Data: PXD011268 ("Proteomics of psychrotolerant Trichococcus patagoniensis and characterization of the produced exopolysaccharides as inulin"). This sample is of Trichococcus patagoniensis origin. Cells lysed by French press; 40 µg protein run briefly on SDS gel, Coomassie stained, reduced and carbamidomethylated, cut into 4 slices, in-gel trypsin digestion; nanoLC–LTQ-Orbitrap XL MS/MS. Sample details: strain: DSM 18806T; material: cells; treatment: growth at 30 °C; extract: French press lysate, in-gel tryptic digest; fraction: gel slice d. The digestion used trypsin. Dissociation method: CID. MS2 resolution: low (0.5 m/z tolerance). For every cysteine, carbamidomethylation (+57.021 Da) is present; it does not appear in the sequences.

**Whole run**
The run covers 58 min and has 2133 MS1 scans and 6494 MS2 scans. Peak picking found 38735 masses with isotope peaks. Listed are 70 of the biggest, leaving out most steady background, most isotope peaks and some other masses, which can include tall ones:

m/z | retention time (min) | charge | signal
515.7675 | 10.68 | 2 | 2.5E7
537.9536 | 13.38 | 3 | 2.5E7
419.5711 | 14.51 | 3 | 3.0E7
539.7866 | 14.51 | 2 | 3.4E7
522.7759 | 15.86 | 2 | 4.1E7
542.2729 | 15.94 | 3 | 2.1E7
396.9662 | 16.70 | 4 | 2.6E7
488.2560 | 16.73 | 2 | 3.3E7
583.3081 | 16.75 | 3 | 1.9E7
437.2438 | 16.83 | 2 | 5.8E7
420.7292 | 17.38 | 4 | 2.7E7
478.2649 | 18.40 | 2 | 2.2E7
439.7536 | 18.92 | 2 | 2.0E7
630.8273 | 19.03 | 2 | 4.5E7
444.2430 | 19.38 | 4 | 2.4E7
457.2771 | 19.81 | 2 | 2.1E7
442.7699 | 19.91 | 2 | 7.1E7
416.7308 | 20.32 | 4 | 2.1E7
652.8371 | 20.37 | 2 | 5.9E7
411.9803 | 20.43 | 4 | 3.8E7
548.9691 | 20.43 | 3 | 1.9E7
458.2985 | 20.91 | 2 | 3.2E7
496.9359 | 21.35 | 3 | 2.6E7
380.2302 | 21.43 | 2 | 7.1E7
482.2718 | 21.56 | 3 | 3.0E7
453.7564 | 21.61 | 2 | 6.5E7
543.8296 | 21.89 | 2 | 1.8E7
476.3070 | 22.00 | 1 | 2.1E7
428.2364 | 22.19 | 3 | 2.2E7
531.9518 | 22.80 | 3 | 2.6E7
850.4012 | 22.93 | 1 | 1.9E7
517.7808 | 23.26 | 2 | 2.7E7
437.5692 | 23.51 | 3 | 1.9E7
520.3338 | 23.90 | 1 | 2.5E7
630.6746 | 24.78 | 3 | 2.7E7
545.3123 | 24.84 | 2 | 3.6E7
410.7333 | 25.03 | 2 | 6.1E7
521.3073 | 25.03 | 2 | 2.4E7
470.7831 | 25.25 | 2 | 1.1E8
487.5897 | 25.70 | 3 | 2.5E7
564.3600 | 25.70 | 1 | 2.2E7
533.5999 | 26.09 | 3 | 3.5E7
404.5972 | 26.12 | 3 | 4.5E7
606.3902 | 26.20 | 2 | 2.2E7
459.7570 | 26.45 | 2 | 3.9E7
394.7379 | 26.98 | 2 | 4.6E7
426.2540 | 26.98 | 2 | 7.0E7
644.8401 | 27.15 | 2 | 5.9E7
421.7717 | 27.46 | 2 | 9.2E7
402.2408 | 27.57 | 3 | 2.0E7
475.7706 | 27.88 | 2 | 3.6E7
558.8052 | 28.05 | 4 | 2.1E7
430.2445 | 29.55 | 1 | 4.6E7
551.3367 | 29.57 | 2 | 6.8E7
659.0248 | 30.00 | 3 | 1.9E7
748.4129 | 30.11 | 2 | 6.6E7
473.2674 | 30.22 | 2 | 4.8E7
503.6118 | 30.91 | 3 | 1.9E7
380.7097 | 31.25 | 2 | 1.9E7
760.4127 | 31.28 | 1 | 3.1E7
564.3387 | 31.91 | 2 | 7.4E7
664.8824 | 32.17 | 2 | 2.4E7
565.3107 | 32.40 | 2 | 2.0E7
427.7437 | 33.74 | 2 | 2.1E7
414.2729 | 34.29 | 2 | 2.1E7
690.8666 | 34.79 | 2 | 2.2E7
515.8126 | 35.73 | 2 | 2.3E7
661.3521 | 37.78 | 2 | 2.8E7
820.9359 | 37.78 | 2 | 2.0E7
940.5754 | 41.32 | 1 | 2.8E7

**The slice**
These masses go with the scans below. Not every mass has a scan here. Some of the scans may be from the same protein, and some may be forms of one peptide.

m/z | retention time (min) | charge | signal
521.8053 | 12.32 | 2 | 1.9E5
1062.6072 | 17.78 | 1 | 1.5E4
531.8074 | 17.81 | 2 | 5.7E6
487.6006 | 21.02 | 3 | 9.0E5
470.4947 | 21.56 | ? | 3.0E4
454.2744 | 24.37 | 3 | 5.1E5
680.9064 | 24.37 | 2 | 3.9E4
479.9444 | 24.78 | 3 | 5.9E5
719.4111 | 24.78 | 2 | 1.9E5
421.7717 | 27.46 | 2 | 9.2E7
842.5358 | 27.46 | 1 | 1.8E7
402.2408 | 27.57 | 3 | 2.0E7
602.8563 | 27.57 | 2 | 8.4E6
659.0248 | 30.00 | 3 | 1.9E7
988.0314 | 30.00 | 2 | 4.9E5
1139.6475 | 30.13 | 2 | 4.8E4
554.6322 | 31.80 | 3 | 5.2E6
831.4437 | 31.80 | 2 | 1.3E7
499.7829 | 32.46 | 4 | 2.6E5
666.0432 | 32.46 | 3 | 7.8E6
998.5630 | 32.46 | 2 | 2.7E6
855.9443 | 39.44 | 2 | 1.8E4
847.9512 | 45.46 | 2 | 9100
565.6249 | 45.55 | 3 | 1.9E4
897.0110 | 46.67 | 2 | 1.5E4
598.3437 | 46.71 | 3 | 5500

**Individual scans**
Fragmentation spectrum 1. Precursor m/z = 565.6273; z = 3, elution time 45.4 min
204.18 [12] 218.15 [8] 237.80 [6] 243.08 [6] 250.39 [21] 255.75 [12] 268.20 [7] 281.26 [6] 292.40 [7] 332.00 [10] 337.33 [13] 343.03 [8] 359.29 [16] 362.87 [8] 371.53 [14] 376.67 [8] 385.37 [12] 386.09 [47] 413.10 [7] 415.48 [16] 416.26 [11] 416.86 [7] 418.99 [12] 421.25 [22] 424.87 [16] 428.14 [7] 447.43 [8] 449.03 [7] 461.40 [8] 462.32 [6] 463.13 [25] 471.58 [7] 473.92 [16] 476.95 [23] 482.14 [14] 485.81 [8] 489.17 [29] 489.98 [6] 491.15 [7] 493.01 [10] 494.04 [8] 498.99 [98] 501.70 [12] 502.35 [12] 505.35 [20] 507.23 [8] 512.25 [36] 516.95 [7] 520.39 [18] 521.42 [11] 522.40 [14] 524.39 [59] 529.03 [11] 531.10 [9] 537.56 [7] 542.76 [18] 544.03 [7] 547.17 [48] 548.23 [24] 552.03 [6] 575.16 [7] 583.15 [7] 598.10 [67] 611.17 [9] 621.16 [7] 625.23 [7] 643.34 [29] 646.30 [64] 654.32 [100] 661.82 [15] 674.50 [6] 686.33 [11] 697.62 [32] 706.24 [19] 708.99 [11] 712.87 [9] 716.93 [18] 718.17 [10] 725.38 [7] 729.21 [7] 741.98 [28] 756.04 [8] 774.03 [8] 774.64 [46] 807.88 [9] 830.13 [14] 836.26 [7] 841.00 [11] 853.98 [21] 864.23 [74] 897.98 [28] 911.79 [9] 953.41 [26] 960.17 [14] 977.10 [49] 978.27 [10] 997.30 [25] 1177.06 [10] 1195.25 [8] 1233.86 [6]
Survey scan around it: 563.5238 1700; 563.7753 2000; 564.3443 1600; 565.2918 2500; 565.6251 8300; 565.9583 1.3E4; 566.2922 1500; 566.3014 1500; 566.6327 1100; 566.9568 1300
Identified fragments:
424.87 → y3 +FMK
482.14 → y4 +G
611.17 → y5 +E
953.41 → y9
476.95 → y9(2+)
706.24 → y13(2+)
512.25 → b5
421.25 → b8(2+) +MVV
997.30 → b10 +GV
498.99 → b10(2+)
542.76 → b11(2+) +S
774.64 → b15(2+)
836.26 → y8-H2O
583.15 → y11-H2O(2+)
625.23 → b6-H2O
598.10 → b12-H2O(2+)
Interpretation: ALVNNMVVGVSEGFMK
Estimated confidence: 0.99

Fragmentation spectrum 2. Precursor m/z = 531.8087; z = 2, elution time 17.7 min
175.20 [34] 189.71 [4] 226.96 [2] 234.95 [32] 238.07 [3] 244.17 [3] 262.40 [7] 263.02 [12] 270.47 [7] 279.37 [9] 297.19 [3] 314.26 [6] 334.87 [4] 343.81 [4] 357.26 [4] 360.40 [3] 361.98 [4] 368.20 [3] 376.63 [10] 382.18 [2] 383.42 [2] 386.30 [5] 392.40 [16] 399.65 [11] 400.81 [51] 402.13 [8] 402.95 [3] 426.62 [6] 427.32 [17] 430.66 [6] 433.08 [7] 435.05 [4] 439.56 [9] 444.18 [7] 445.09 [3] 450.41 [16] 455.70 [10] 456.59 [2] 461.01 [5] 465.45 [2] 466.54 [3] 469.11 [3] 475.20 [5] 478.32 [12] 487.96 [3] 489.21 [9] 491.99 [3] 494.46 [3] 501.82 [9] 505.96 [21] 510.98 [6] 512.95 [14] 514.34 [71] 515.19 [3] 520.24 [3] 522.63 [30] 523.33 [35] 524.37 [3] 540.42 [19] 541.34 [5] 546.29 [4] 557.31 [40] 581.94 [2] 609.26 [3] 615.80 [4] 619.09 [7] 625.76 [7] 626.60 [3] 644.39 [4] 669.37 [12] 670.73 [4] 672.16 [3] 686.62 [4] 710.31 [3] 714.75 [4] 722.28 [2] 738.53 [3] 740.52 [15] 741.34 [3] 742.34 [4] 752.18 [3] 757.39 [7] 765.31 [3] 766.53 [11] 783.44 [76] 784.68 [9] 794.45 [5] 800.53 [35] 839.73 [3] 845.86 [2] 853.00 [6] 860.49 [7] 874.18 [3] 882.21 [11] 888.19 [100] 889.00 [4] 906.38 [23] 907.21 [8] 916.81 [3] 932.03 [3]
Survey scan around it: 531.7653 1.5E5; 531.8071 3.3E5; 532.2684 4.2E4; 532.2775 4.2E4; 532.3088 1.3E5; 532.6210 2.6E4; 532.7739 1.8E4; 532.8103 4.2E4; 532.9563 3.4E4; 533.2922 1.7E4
Identified fragments:
175.20 → y1 +R
444.18 → y3 +IR
557.31 → y4 +I
279.37 → y4(2+)
800.53 → y6 +NE
400.81 → y6(2+)
450.41 → y7(2+) +V
263.02 → b2 +YV
505.96 → b4 +NE
619.09 → b5 +I
888.19 → b7 +IR
427.32 → y3-NH3
669.37 → y5-NH3
489.21 → b4-NH3
234.95 → a2
522.63 → precursor-H2O(2+)
889.00 → b7+i
Interpretation: YVNEIIRR
Estimated confidence: 0.98

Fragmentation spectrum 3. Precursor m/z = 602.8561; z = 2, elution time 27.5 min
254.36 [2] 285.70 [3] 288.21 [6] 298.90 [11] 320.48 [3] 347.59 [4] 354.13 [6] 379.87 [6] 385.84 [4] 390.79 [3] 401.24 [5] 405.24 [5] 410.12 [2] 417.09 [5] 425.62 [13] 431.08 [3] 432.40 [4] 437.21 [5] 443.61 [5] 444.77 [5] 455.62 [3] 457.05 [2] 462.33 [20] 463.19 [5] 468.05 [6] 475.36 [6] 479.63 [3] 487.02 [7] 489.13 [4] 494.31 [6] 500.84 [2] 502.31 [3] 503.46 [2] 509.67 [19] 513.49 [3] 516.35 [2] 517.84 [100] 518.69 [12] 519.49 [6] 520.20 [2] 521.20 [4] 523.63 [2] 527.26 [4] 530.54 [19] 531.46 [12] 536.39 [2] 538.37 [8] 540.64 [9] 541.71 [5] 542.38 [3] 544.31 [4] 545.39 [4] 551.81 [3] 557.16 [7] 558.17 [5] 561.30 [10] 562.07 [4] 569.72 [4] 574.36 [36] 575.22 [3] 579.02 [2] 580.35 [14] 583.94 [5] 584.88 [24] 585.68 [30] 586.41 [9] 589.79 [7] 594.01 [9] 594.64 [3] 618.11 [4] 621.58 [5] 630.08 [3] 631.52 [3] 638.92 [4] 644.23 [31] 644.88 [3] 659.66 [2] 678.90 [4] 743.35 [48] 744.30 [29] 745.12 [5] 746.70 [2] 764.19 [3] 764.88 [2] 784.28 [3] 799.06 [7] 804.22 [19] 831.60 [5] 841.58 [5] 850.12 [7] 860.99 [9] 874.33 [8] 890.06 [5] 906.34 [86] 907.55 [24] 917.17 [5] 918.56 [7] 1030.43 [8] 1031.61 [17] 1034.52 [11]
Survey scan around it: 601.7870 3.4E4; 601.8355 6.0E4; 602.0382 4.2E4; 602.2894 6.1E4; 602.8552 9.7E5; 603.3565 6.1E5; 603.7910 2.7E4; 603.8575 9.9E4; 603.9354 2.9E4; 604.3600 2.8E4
Identified fragments:
288.21 → y2 +IR
401.24 → y3 +I
644.23 → y5 +NE
743.35 → y6 +V
906.34 → y7 +Y
1034.52 → y8 +K
517.84 → y8(2+)
574.36 → y9(2+) +I
298.90 → b3 +GIK
462.33 → b4 +Y
561.30 → b5 +V
804.22 → b7 +NE
1030.43 → b9 +II
544.31 → b5-NH3
594.01 → precursor-H2O(2+)
463.19 → b4+i
744.30 → y6+i
Interpretation: GIKYVNEIIR
Estimated confidence: 0.99

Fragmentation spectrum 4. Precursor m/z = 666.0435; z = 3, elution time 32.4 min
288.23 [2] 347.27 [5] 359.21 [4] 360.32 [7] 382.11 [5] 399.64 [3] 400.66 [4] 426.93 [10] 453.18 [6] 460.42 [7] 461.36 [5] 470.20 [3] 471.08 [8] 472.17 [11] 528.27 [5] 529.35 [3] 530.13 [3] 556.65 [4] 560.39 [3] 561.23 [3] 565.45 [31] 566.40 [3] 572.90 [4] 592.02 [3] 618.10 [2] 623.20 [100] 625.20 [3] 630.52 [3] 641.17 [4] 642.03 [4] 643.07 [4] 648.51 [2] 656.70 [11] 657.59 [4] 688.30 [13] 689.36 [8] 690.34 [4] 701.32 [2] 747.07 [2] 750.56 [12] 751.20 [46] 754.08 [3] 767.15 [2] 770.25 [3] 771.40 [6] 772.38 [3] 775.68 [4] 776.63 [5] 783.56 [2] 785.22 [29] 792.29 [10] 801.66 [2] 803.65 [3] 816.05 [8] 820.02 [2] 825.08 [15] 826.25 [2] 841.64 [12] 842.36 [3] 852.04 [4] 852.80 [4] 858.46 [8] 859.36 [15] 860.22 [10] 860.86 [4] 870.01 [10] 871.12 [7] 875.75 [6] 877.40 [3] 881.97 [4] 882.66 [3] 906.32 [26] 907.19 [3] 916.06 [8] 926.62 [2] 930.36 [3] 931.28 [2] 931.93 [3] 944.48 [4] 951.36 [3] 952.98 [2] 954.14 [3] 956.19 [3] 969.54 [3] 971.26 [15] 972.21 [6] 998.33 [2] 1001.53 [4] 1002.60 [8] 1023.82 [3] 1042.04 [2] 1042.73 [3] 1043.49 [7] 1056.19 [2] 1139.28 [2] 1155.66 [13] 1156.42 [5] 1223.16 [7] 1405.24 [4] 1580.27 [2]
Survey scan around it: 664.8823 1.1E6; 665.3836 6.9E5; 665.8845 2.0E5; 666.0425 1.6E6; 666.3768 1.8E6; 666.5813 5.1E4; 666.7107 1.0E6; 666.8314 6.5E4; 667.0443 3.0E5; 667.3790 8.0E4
Identified fragments:
688.30 → y7
623.20 → y12(2+)
701.32 → y14(2+) +GV
785.22 → y16(2+) +PA
841.64 → y17(2+) +I
906.32 → y18(2+) +E
426.93 → b4
751.20 → b8
951.36 → b10 +TV
825.08 → b17(2+)
Interpretation: AIEIPAGVTVTQQGNAVTVK
Estimated confidence: 0.99

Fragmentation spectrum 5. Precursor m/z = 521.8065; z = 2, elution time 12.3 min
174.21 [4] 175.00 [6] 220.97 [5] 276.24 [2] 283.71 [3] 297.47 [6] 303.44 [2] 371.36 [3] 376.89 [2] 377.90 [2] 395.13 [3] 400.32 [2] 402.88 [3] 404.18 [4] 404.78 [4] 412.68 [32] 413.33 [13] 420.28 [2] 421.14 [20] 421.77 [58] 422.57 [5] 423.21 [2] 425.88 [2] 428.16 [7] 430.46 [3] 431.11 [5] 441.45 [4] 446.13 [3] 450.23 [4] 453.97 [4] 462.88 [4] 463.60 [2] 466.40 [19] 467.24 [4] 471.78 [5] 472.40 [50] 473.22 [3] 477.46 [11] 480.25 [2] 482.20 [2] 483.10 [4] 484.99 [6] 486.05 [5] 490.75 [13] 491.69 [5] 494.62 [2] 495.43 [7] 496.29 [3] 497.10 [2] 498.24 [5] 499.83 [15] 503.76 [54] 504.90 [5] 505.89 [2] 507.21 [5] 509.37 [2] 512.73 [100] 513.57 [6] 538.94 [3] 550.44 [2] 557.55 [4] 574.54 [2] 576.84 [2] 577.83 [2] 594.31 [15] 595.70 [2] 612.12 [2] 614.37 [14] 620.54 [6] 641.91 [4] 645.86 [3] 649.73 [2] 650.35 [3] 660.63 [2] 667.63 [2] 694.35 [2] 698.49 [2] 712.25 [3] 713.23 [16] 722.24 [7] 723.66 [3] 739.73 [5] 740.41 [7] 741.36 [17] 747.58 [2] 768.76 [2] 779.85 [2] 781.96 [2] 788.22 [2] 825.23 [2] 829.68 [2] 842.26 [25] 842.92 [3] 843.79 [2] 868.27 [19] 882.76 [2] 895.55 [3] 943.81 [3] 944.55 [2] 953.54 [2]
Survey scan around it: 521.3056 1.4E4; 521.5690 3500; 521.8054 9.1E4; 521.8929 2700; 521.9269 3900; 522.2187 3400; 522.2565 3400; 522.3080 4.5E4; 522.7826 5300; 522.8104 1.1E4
Identified fragments:
175.00 → y1 +R
466.40 → y3 +YK
594.31 → y4 +K
741.36 → y5 +F
842.26 → y6 +T
421.77 → y6(2+)
472.40 → y7(2+) +T
740.41 → b6
868.27 → b7 +K
412.68 → y6-H2O(2+)
431.11 → b4-H2O
722.24 → b6-H2O
421.14 → a4
512.73 → precursor-H2O(2+)
467.24 → y3+i
Interpretation: VTTFKYKR
Estimated confidence: 0.99

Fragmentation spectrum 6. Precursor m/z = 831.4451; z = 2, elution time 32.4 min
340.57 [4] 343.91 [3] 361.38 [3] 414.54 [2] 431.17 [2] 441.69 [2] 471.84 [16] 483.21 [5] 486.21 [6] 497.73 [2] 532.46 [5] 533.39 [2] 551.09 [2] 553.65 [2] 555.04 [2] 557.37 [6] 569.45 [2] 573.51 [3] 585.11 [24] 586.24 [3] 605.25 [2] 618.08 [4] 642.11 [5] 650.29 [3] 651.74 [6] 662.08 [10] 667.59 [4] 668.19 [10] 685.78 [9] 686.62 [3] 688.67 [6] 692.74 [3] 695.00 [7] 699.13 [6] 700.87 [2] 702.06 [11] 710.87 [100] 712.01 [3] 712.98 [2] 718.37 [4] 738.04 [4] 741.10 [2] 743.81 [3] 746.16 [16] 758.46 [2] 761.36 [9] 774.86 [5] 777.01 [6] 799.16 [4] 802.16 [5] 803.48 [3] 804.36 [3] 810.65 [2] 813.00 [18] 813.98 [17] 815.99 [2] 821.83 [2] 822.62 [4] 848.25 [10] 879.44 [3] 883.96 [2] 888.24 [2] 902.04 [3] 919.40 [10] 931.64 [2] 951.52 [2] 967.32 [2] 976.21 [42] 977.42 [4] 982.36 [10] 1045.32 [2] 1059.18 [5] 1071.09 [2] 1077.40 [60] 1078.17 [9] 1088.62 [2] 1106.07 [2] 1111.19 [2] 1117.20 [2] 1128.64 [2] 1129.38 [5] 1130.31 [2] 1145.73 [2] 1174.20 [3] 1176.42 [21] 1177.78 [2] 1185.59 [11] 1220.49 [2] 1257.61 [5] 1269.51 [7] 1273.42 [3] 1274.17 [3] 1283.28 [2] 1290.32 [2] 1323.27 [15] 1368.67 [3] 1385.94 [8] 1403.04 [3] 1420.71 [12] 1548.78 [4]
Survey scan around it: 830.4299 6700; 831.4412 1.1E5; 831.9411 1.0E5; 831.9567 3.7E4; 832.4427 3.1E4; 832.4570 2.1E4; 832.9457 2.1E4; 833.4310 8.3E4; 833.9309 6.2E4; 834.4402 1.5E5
Identified fragments:
662.08 → y6
761.36 → y7 +V
848.25 → y8 +S
919.40 → y9 +A
976.21 → y10 +G
1077.40 → y11 +T
1176.42 → y12 +V
1323.27 → y13 +F
1420.71 → y14 +P
710.87 → y14(2+)
746.16 → y15(2+) +A
774.86 → y16(2+) +G
486.21 → b5
585.11 → b6 +V
1129.38 → b12
668.19 → b7-H2O
982.36 → b11-H2O
1269.51 → b14-H2O
1368.67 → b15-H2O
586.24 → b6+i
1130.31 → b12+i
Interpretation: IGAPFVTGASVEGTVEK
Estimated confidence: 0.99

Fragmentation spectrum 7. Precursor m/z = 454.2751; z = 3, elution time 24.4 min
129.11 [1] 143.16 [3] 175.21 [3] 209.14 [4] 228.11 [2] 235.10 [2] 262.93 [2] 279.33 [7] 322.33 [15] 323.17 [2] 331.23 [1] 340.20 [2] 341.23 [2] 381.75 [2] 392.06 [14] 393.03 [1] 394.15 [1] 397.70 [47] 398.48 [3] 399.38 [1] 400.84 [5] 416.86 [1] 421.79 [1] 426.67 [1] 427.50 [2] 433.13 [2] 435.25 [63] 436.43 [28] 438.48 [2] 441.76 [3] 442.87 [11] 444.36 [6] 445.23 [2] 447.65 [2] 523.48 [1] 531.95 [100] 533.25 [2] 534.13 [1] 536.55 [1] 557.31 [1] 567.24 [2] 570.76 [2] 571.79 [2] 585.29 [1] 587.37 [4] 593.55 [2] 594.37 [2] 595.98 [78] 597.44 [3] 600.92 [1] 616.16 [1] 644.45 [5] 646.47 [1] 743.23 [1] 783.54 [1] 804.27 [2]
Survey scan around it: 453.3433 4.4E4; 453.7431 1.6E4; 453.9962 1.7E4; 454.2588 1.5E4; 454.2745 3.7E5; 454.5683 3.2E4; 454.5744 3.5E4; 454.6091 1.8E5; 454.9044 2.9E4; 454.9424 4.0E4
Relative to scan 2, the neutral mass is about 298.20 Da heavier. Recurring here: that scan's y1, y4(2+) and y6(2+).
Identified fragments:
175.21 → y1 +R
279.33 → y4(2+) +IIR
400.84 → y6(2+) +NE
531.95 → y8(2+) +YV
595.98 → y9(2+) +K
397.70 → y9(3+)
435.25 → y10(3+) +I
143.16 → a2
Interpretation: GIKYVNEIIRR
Estimated confidence: 0.99

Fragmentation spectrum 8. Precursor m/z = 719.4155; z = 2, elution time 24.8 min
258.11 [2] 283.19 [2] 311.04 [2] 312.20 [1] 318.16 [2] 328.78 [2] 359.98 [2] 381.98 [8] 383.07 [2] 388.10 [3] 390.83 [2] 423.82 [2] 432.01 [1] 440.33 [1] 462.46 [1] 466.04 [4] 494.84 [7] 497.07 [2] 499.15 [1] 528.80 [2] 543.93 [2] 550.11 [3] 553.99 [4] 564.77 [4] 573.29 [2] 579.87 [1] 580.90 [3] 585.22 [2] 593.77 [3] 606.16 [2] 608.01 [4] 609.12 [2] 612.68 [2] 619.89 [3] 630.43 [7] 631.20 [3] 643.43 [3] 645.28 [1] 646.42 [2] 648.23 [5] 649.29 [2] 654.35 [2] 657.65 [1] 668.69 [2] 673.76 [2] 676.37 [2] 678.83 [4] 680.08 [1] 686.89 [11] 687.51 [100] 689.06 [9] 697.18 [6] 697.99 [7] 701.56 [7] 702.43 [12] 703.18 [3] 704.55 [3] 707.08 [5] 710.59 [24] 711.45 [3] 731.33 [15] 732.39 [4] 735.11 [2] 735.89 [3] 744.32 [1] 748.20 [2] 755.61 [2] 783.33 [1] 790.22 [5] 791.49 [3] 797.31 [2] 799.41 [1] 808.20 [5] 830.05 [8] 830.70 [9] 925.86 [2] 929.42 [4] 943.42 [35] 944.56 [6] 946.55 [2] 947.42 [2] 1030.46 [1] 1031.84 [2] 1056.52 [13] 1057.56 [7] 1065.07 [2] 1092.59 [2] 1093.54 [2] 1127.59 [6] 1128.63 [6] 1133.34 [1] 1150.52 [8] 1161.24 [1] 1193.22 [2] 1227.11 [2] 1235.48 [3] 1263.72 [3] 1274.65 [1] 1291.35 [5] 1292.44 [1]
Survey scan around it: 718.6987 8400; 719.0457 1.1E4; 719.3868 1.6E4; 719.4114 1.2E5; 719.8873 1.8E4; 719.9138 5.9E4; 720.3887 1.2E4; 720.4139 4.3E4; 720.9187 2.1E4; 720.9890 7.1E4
Identified fragments:
388.10 → y3 +QLK
731.33 → y7
830.70 → y8 +V
943.42 → y9 +I
1056.52 → y10 +I
1127.59 → y11 +A
381.98 → b3 +M[Oxidation]YA
608.01 → b5 +II
808.20 → b7 +VT
689.06 → b6-H2O
790.22 → b7-H2O
1150.52 → a11
710.59 → precursor-H2O(2+)
383.07 → b3+i
609.12 → b5+i
732.39 → y7+i
944.56 → y9+i
1057.56 → y10+i
1128.63 → y11+i
Interpretation: M[Oxidation]YAIIVTGGKQLK
Estimated confidence: 0.99

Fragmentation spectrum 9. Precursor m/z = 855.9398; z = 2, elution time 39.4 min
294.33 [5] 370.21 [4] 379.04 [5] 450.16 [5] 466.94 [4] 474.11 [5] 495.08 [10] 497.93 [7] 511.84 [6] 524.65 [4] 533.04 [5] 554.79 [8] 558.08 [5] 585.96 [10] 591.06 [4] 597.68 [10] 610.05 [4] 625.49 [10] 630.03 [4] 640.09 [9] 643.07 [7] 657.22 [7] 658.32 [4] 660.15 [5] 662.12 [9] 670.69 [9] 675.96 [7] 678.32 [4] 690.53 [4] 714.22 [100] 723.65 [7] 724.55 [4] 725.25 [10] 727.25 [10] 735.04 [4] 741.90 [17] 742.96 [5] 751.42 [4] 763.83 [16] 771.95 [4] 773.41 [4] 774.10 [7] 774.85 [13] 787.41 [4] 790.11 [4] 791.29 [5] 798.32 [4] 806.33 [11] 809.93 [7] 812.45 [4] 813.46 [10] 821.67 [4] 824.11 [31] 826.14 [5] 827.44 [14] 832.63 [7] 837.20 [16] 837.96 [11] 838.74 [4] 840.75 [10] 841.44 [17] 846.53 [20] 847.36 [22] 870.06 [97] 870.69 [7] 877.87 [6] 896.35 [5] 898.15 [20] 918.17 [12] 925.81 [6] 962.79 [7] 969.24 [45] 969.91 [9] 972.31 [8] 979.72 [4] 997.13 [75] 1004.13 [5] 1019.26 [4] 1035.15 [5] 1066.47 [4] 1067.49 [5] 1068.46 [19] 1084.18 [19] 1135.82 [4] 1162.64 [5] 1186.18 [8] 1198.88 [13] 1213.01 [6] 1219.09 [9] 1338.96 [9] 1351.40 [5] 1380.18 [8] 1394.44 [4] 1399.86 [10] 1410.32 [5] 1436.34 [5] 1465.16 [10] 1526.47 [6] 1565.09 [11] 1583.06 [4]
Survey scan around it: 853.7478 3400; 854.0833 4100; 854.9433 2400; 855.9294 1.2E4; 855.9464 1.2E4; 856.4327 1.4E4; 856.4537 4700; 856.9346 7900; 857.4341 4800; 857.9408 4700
Compared with scan 1, the neutral mass is about 16.00 Da heavier. The peaks in common include that scan's b10. Shifted by that mass: that scan's y4 to 497.93, y9 to 969.24.
Identified fragments:
497.93 → y4
870.06 → y8
969.24 → y9 +V
1068.46 → y10 +V
1526.47 → y14
763.83 → y14(2+)
643.07 → b6
741.90 → b7 +V
841.44 → b8 +V
898.15 → b9 +G
997.13 → b10 +V
1084.18 → b11 +S
610.05 → y5-NH3
1410.32 → y13-NH3
495.08 → b5-NH3
725.25 → b7-NH3
824.11 → b8-NH3
714.22 → y6 or y13(2+)
846.53 → precursor-H2O(2+)
742.96 → b7+i
Interpretation: ALVNNMVVGVSEGFM[Oxidation]K
Estimated confidence: 0.99

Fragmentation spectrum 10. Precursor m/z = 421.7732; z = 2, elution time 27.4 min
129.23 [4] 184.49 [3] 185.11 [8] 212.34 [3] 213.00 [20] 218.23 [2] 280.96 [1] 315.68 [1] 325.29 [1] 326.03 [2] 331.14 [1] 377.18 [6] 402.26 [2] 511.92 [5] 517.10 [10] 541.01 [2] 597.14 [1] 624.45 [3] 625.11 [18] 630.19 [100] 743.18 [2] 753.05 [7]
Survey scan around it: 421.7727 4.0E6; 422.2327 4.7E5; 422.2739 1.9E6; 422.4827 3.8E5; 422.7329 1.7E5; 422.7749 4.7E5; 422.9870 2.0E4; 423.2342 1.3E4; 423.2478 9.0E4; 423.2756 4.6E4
Identified fragments:
331.14 → y3 +IKA
517.10 → y5 +DA
630.19 → y6 +I
743.18 → y7 +I
213.00 → b2 +VI
326.03 → b3 +I
511.92 → b5 +DA
625.11 → b6 +I
377.18 → b7(2+) +K
185.11 → a2
Interpretation: VIIDAIKA
Estimated confidence: 0.99

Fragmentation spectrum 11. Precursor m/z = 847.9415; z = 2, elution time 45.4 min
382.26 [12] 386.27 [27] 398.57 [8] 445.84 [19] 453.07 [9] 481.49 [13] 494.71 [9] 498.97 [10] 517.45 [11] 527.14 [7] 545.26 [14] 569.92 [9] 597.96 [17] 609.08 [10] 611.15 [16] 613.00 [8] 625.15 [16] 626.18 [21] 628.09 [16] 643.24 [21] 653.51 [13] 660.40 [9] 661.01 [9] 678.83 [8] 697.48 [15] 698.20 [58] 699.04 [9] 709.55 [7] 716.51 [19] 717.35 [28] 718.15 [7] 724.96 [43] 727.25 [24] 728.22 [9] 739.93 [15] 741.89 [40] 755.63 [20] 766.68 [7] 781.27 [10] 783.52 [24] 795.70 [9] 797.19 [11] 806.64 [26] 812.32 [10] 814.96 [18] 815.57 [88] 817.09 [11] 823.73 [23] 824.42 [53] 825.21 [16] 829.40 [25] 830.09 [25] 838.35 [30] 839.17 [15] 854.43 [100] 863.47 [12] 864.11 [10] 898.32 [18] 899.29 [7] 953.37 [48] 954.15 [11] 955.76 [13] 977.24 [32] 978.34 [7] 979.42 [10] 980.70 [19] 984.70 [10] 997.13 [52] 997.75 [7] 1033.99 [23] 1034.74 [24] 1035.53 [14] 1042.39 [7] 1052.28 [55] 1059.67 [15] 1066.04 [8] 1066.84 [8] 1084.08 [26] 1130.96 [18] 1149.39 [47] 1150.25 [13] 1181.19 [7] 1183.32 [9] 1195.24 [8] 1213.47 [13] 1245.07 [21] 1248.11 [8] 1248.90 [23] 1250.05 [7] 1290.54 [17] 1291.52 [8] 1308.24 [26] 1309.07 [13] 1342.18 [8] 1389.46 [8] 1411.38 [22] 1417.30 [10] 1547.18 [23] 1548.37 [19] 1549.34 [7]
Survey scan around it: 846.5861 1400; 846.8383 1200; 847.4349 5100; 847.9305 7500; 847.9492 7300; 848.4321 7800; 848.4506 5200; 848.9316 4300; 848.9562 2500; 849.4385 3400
Compared with scan 9, this peptide measures about 16.00 Da lighter. Shared peaks include scan 9's b6 and b9. Shifted by that mass: that scan's y8 to 854.43, y9 to 953.37, y10 to 1052.28.
Identified fragments:
611.15 → y5
698.20 → y6 +S
797.19 → y7 +V
854.43 → y8 +G
953.37 → y9 +V
1052.28 → y10 +V
1183.32 → y11 +M
1411.38 → y13 +NN
812.32 → y15(2+) +LV
643.24 → b6
898.32 → b9 +VVG
1213.47 → b12 +VSE
625.15 → b6-H2O
626.18 → b6-NH3
824.42 → b8-NH3
979.42 → b10-H2O
699.04 → y6+i
899.29 → b9+i
Interpretation: ALVNNMVVGVSEGFMK
Estimated confidence: 0.99

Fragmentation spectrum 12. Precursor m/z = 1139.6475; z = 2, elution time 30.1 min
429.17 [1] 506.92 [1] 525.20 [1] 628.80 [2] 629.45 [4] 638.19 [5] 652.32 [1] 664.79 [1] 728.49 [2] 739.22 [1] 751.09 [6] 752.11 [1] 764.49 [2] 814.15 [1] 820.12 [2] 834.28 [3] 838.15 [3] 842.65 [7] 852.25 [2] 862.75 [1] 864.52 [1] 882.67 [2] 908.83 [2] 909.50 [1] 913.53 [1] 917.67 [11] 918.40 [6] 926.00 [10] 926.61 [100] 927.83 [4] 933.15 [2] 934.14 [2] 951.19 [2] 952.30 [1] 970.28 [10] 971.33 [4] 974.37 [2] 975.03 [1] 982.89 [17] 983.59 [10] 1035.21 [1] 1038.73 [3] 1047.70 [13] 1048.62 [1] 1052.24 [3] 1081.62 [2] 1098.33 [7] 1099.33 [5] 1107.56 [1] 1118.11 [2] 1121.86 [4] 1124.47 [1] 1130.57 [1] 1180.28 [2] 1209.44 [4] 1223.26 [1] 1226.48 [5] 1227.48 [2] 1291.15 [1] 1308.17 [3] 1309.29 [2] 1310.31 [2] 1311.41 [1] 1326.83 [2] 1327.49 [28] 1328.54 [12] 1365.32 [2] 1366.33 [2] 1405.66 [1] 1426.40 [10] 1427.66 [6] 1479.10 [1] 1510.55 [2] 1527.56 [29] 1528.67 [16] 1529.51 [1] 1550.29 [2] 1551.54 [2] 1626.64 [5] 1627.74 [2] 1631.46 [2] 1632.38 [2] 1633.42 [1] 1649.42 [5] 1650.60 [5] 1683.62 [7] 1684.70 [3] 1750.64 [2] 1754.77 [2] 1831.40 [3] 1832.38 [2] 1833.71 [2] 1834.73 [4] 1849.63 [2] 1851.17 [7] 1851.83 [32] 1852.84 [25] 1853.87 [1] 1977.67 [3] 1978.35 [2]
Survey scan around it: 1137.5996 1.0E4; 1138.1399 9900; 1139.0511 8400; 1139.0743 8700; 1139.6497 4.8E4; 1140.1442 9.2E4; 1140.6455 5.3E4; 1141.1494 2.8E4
Relative to scan 4, the neutral mass is about 282.17 Da heavier. The peaks in common include scan 4's b8. Moved by the same mass, divided by the ion's charge: that scan's y7 to 970.28 (y10 here), y12(2+) to 764.49 (y15(2+) here), y16(2+) to 926.61 (y19(2+) here), y17(2+) to 982.89 (y20(2+) here), y18(2+) to 1047.70 (y21(2+) here).
Identified fragments:
970.28 → y10
1098.33 → y11 +Q
1226.48 → y12 +Q
1327.49 → y13 +T
1426.40 → y14 +V
1527.56 → y15 +T
764.49 → y15(2+)
1626.64 → y16 +V
1683.62 → y17 +G
1754.77 → y18 +A
1851.83 → y19 +P
926.61 → y19(2+)
982.89 → y20(2+) +I
1047.70 → y21(2+) +E
751.09 → b8
1052.24 → b11 +TVT
1649.42 → b17
1750.64 → b18 +T
1849.63 → b19 +V
1977.67 → b20 +K
1209.44 → y12-NH3
1510.55 → y15-NH3
1834.73 → y19-NH3
834.28 → b9-H2O
933.15 → b10-H2O
917.67 → y19-H2O(2+) or y19-NH3(2+)
752.11 → b8+i
934.14 → b10-H2O+i
971.33 → y10+i
1099.33 → y11+i
1227.48 → y12+i
1328.54 → y13+i
1528.67 → y15+i
1627.74 → y16+i
1650.60 → b17+i
1684.70 → y17+i
1852.84 → y19+i
Interpretation: AIEIPAGVTVTQQGNAVTVKGPK
Estimated confidence: 0.99

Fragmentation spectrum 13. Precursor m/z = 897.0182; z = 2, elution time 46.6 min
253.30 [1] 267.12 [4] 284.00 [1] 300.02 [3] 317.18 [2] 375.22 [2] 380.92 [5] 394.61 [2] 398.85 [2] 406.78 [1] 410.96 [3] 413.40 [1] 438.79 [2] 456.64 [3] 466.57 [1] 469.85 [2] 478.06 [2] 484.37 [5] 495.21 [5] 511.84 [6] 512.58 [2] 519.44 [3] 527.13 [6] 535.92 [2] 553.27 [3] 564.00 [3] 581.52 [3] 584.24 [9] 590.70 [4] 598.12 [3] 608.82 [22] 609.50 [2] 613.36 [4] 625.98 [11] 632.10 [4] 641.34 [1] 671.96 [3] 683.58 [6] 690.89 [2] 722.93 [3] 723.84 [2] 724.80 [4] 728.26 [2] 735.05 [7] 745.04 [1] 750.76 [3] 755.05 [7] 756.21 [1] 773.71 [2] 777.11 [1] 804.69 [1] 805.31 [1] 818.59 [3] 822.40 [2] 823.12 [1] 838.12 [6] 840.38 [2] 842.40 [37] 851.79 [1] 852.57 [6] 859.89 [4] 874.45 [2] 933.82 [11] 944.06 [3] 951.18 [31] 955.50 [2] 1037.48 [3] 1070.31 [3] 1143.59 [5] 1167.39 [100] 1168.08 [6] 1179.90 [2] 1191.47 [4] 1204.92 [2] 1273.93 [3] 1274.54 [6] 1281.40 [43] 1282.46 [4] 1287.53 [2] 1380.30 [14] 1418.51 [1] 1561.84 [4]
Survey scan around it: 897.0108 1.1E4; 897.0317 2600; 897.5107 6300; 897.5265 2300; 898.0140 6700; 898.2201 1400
Identified fragments:
632.10 → y6
842.40 → y8 +PL
955.50 → y9 +I
1070.31 → y10 +D
1167.39 → y11 +P
584.24 → y11(2+)
1281.40 → y12 +N
1380.30 → y13 +V
840.38 → y16(2+) +GLE
511.84 → b5
625.98 → b6 +N
722.93 → b7 +P
838.12 → b8 +D
951.18 → b9 +I
1274.54 → b12 +PLI
598.12 → a6
723.84 → b7+i
1282.46 → y12+i
Interpretation: LGLEVNPDIPLITSVGR
Estimated confidence: 0.99

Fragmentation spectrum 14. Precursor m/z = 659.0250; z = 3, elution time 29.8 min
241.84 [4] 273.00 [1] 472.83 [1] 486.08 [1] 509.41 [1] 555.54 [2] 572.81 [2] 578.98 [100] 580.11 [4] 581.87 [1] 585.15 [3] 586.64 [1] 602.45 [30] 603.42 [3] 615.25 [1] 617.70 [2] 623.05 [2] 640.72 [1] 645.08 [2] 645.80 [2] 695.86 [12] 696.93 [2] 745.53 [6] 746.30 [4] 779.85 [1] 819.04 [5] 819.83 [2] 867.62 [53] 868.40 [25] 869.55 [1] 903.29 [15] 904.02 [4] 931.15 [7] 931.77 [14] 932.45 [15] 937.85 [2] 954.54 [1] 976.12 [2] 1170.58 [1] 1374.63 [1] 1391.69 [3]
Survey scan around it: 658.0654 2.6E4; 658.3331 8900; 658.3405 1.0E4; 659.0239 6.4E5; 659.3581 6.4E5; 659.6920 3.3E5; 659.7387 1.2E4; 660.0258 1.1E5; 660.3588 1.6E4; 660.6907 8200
Identified fragments:
695.86 → y14(2+)
745.53 → y15(2+) +V
819.04 → y16(2+) +F
867.62 → y17(2+) +P
578.98 → y17(3+)
903.29 → y18(2+) +A
602.45 → y18(3+)
931.77 → y19(2+) +G
Interpretation: IGAPFVTGASVEGTVEKQGK
Estimated confidence: 0.90

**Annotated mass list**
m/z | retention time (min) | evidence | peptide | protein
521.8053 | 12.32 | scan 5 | VTTFKYKR | rplU
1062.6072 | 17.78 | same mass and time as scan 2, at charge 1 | YVNEIIRR | rplF
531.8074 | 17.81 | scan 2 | YVNEIIRR | rplF
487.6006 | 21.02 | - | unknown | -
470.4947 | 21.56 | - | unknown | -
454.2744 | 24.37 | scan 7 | GIKYVNEIIRR | rplF
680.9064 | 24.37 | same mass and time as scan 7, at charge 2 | GIKYVNEIIRR | rplF
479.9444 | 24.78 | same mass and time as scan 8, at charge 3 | M[Oxidation]YAIIVTGGKQLK | rplU
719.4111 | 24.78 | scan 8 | M[Oxidation]YAIIVTGGKQLK | rplU
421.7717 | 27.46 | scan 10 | VIIDAIKA | rplU
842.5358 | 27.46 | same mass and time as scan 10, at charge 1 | VIIDAIKA | rplU
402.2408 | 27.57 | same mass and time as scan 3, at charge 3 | GIKYVNEIIR | rplF
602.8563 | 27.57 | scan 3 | GIKYVNEIIR | rplF
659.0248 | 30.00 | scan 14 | IGAPFVTGASVEGTVEKQGK | rplU
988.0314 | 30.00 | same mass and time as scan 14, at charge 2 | IGAPFVTGASVEGTVEKQGK | rplU
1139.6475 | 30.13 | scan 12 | AIEIPAGVTVTQQGNAVTVKGPK | rplF
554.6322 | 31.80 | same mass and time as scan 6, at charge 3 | IGAPFVTGASVEGTVEK | rplU
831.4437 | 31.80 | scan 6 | IGAPFVTGASVEGTVEK | rplU
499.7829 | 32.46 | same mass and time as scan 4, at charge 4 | AIEIPAGVTVTQQGNAVTVK | rplF
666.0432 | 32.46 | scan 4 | AIEIPAGVTVTQQGNAVTVK | rplF
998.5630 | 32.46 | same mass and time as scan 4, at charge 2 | AIEIPAGVTVTQQGNAVTVK | rplF
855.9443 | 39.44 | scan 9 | ALVNNMVVGVSEGFM[Oxidation]K | rplF
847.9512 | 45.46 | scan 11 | ALVNNMVVGVSEGFMK | rplF
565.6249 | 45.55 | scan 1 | ALVNNMVVGVSEGFMK | rplF
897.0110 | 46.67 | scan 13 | LGLEVNPDIPLITSVGR | glgA
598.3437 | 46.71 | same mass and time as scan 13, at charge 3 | LGLEVNPDIPLITSVGR | glgA

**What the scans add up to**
- Scans 1, 2, 3, 4, 7, 9, 11 and 12: 6 peptides of Large ribosomal subunit protein uL6 (rplF, A0A2T5IP81). These scans cover residues 8-30, 70-85 and 161-171 of its 178 residues.
- Scans 5, 6, 8, 10 and 14: 5 peptides of Large ribosomal subunit protein bL21 (rplU, A0A2T5IR67). These scans cover residues 1-13, 48-67, 71-78 and 95-102 of its 102 residues.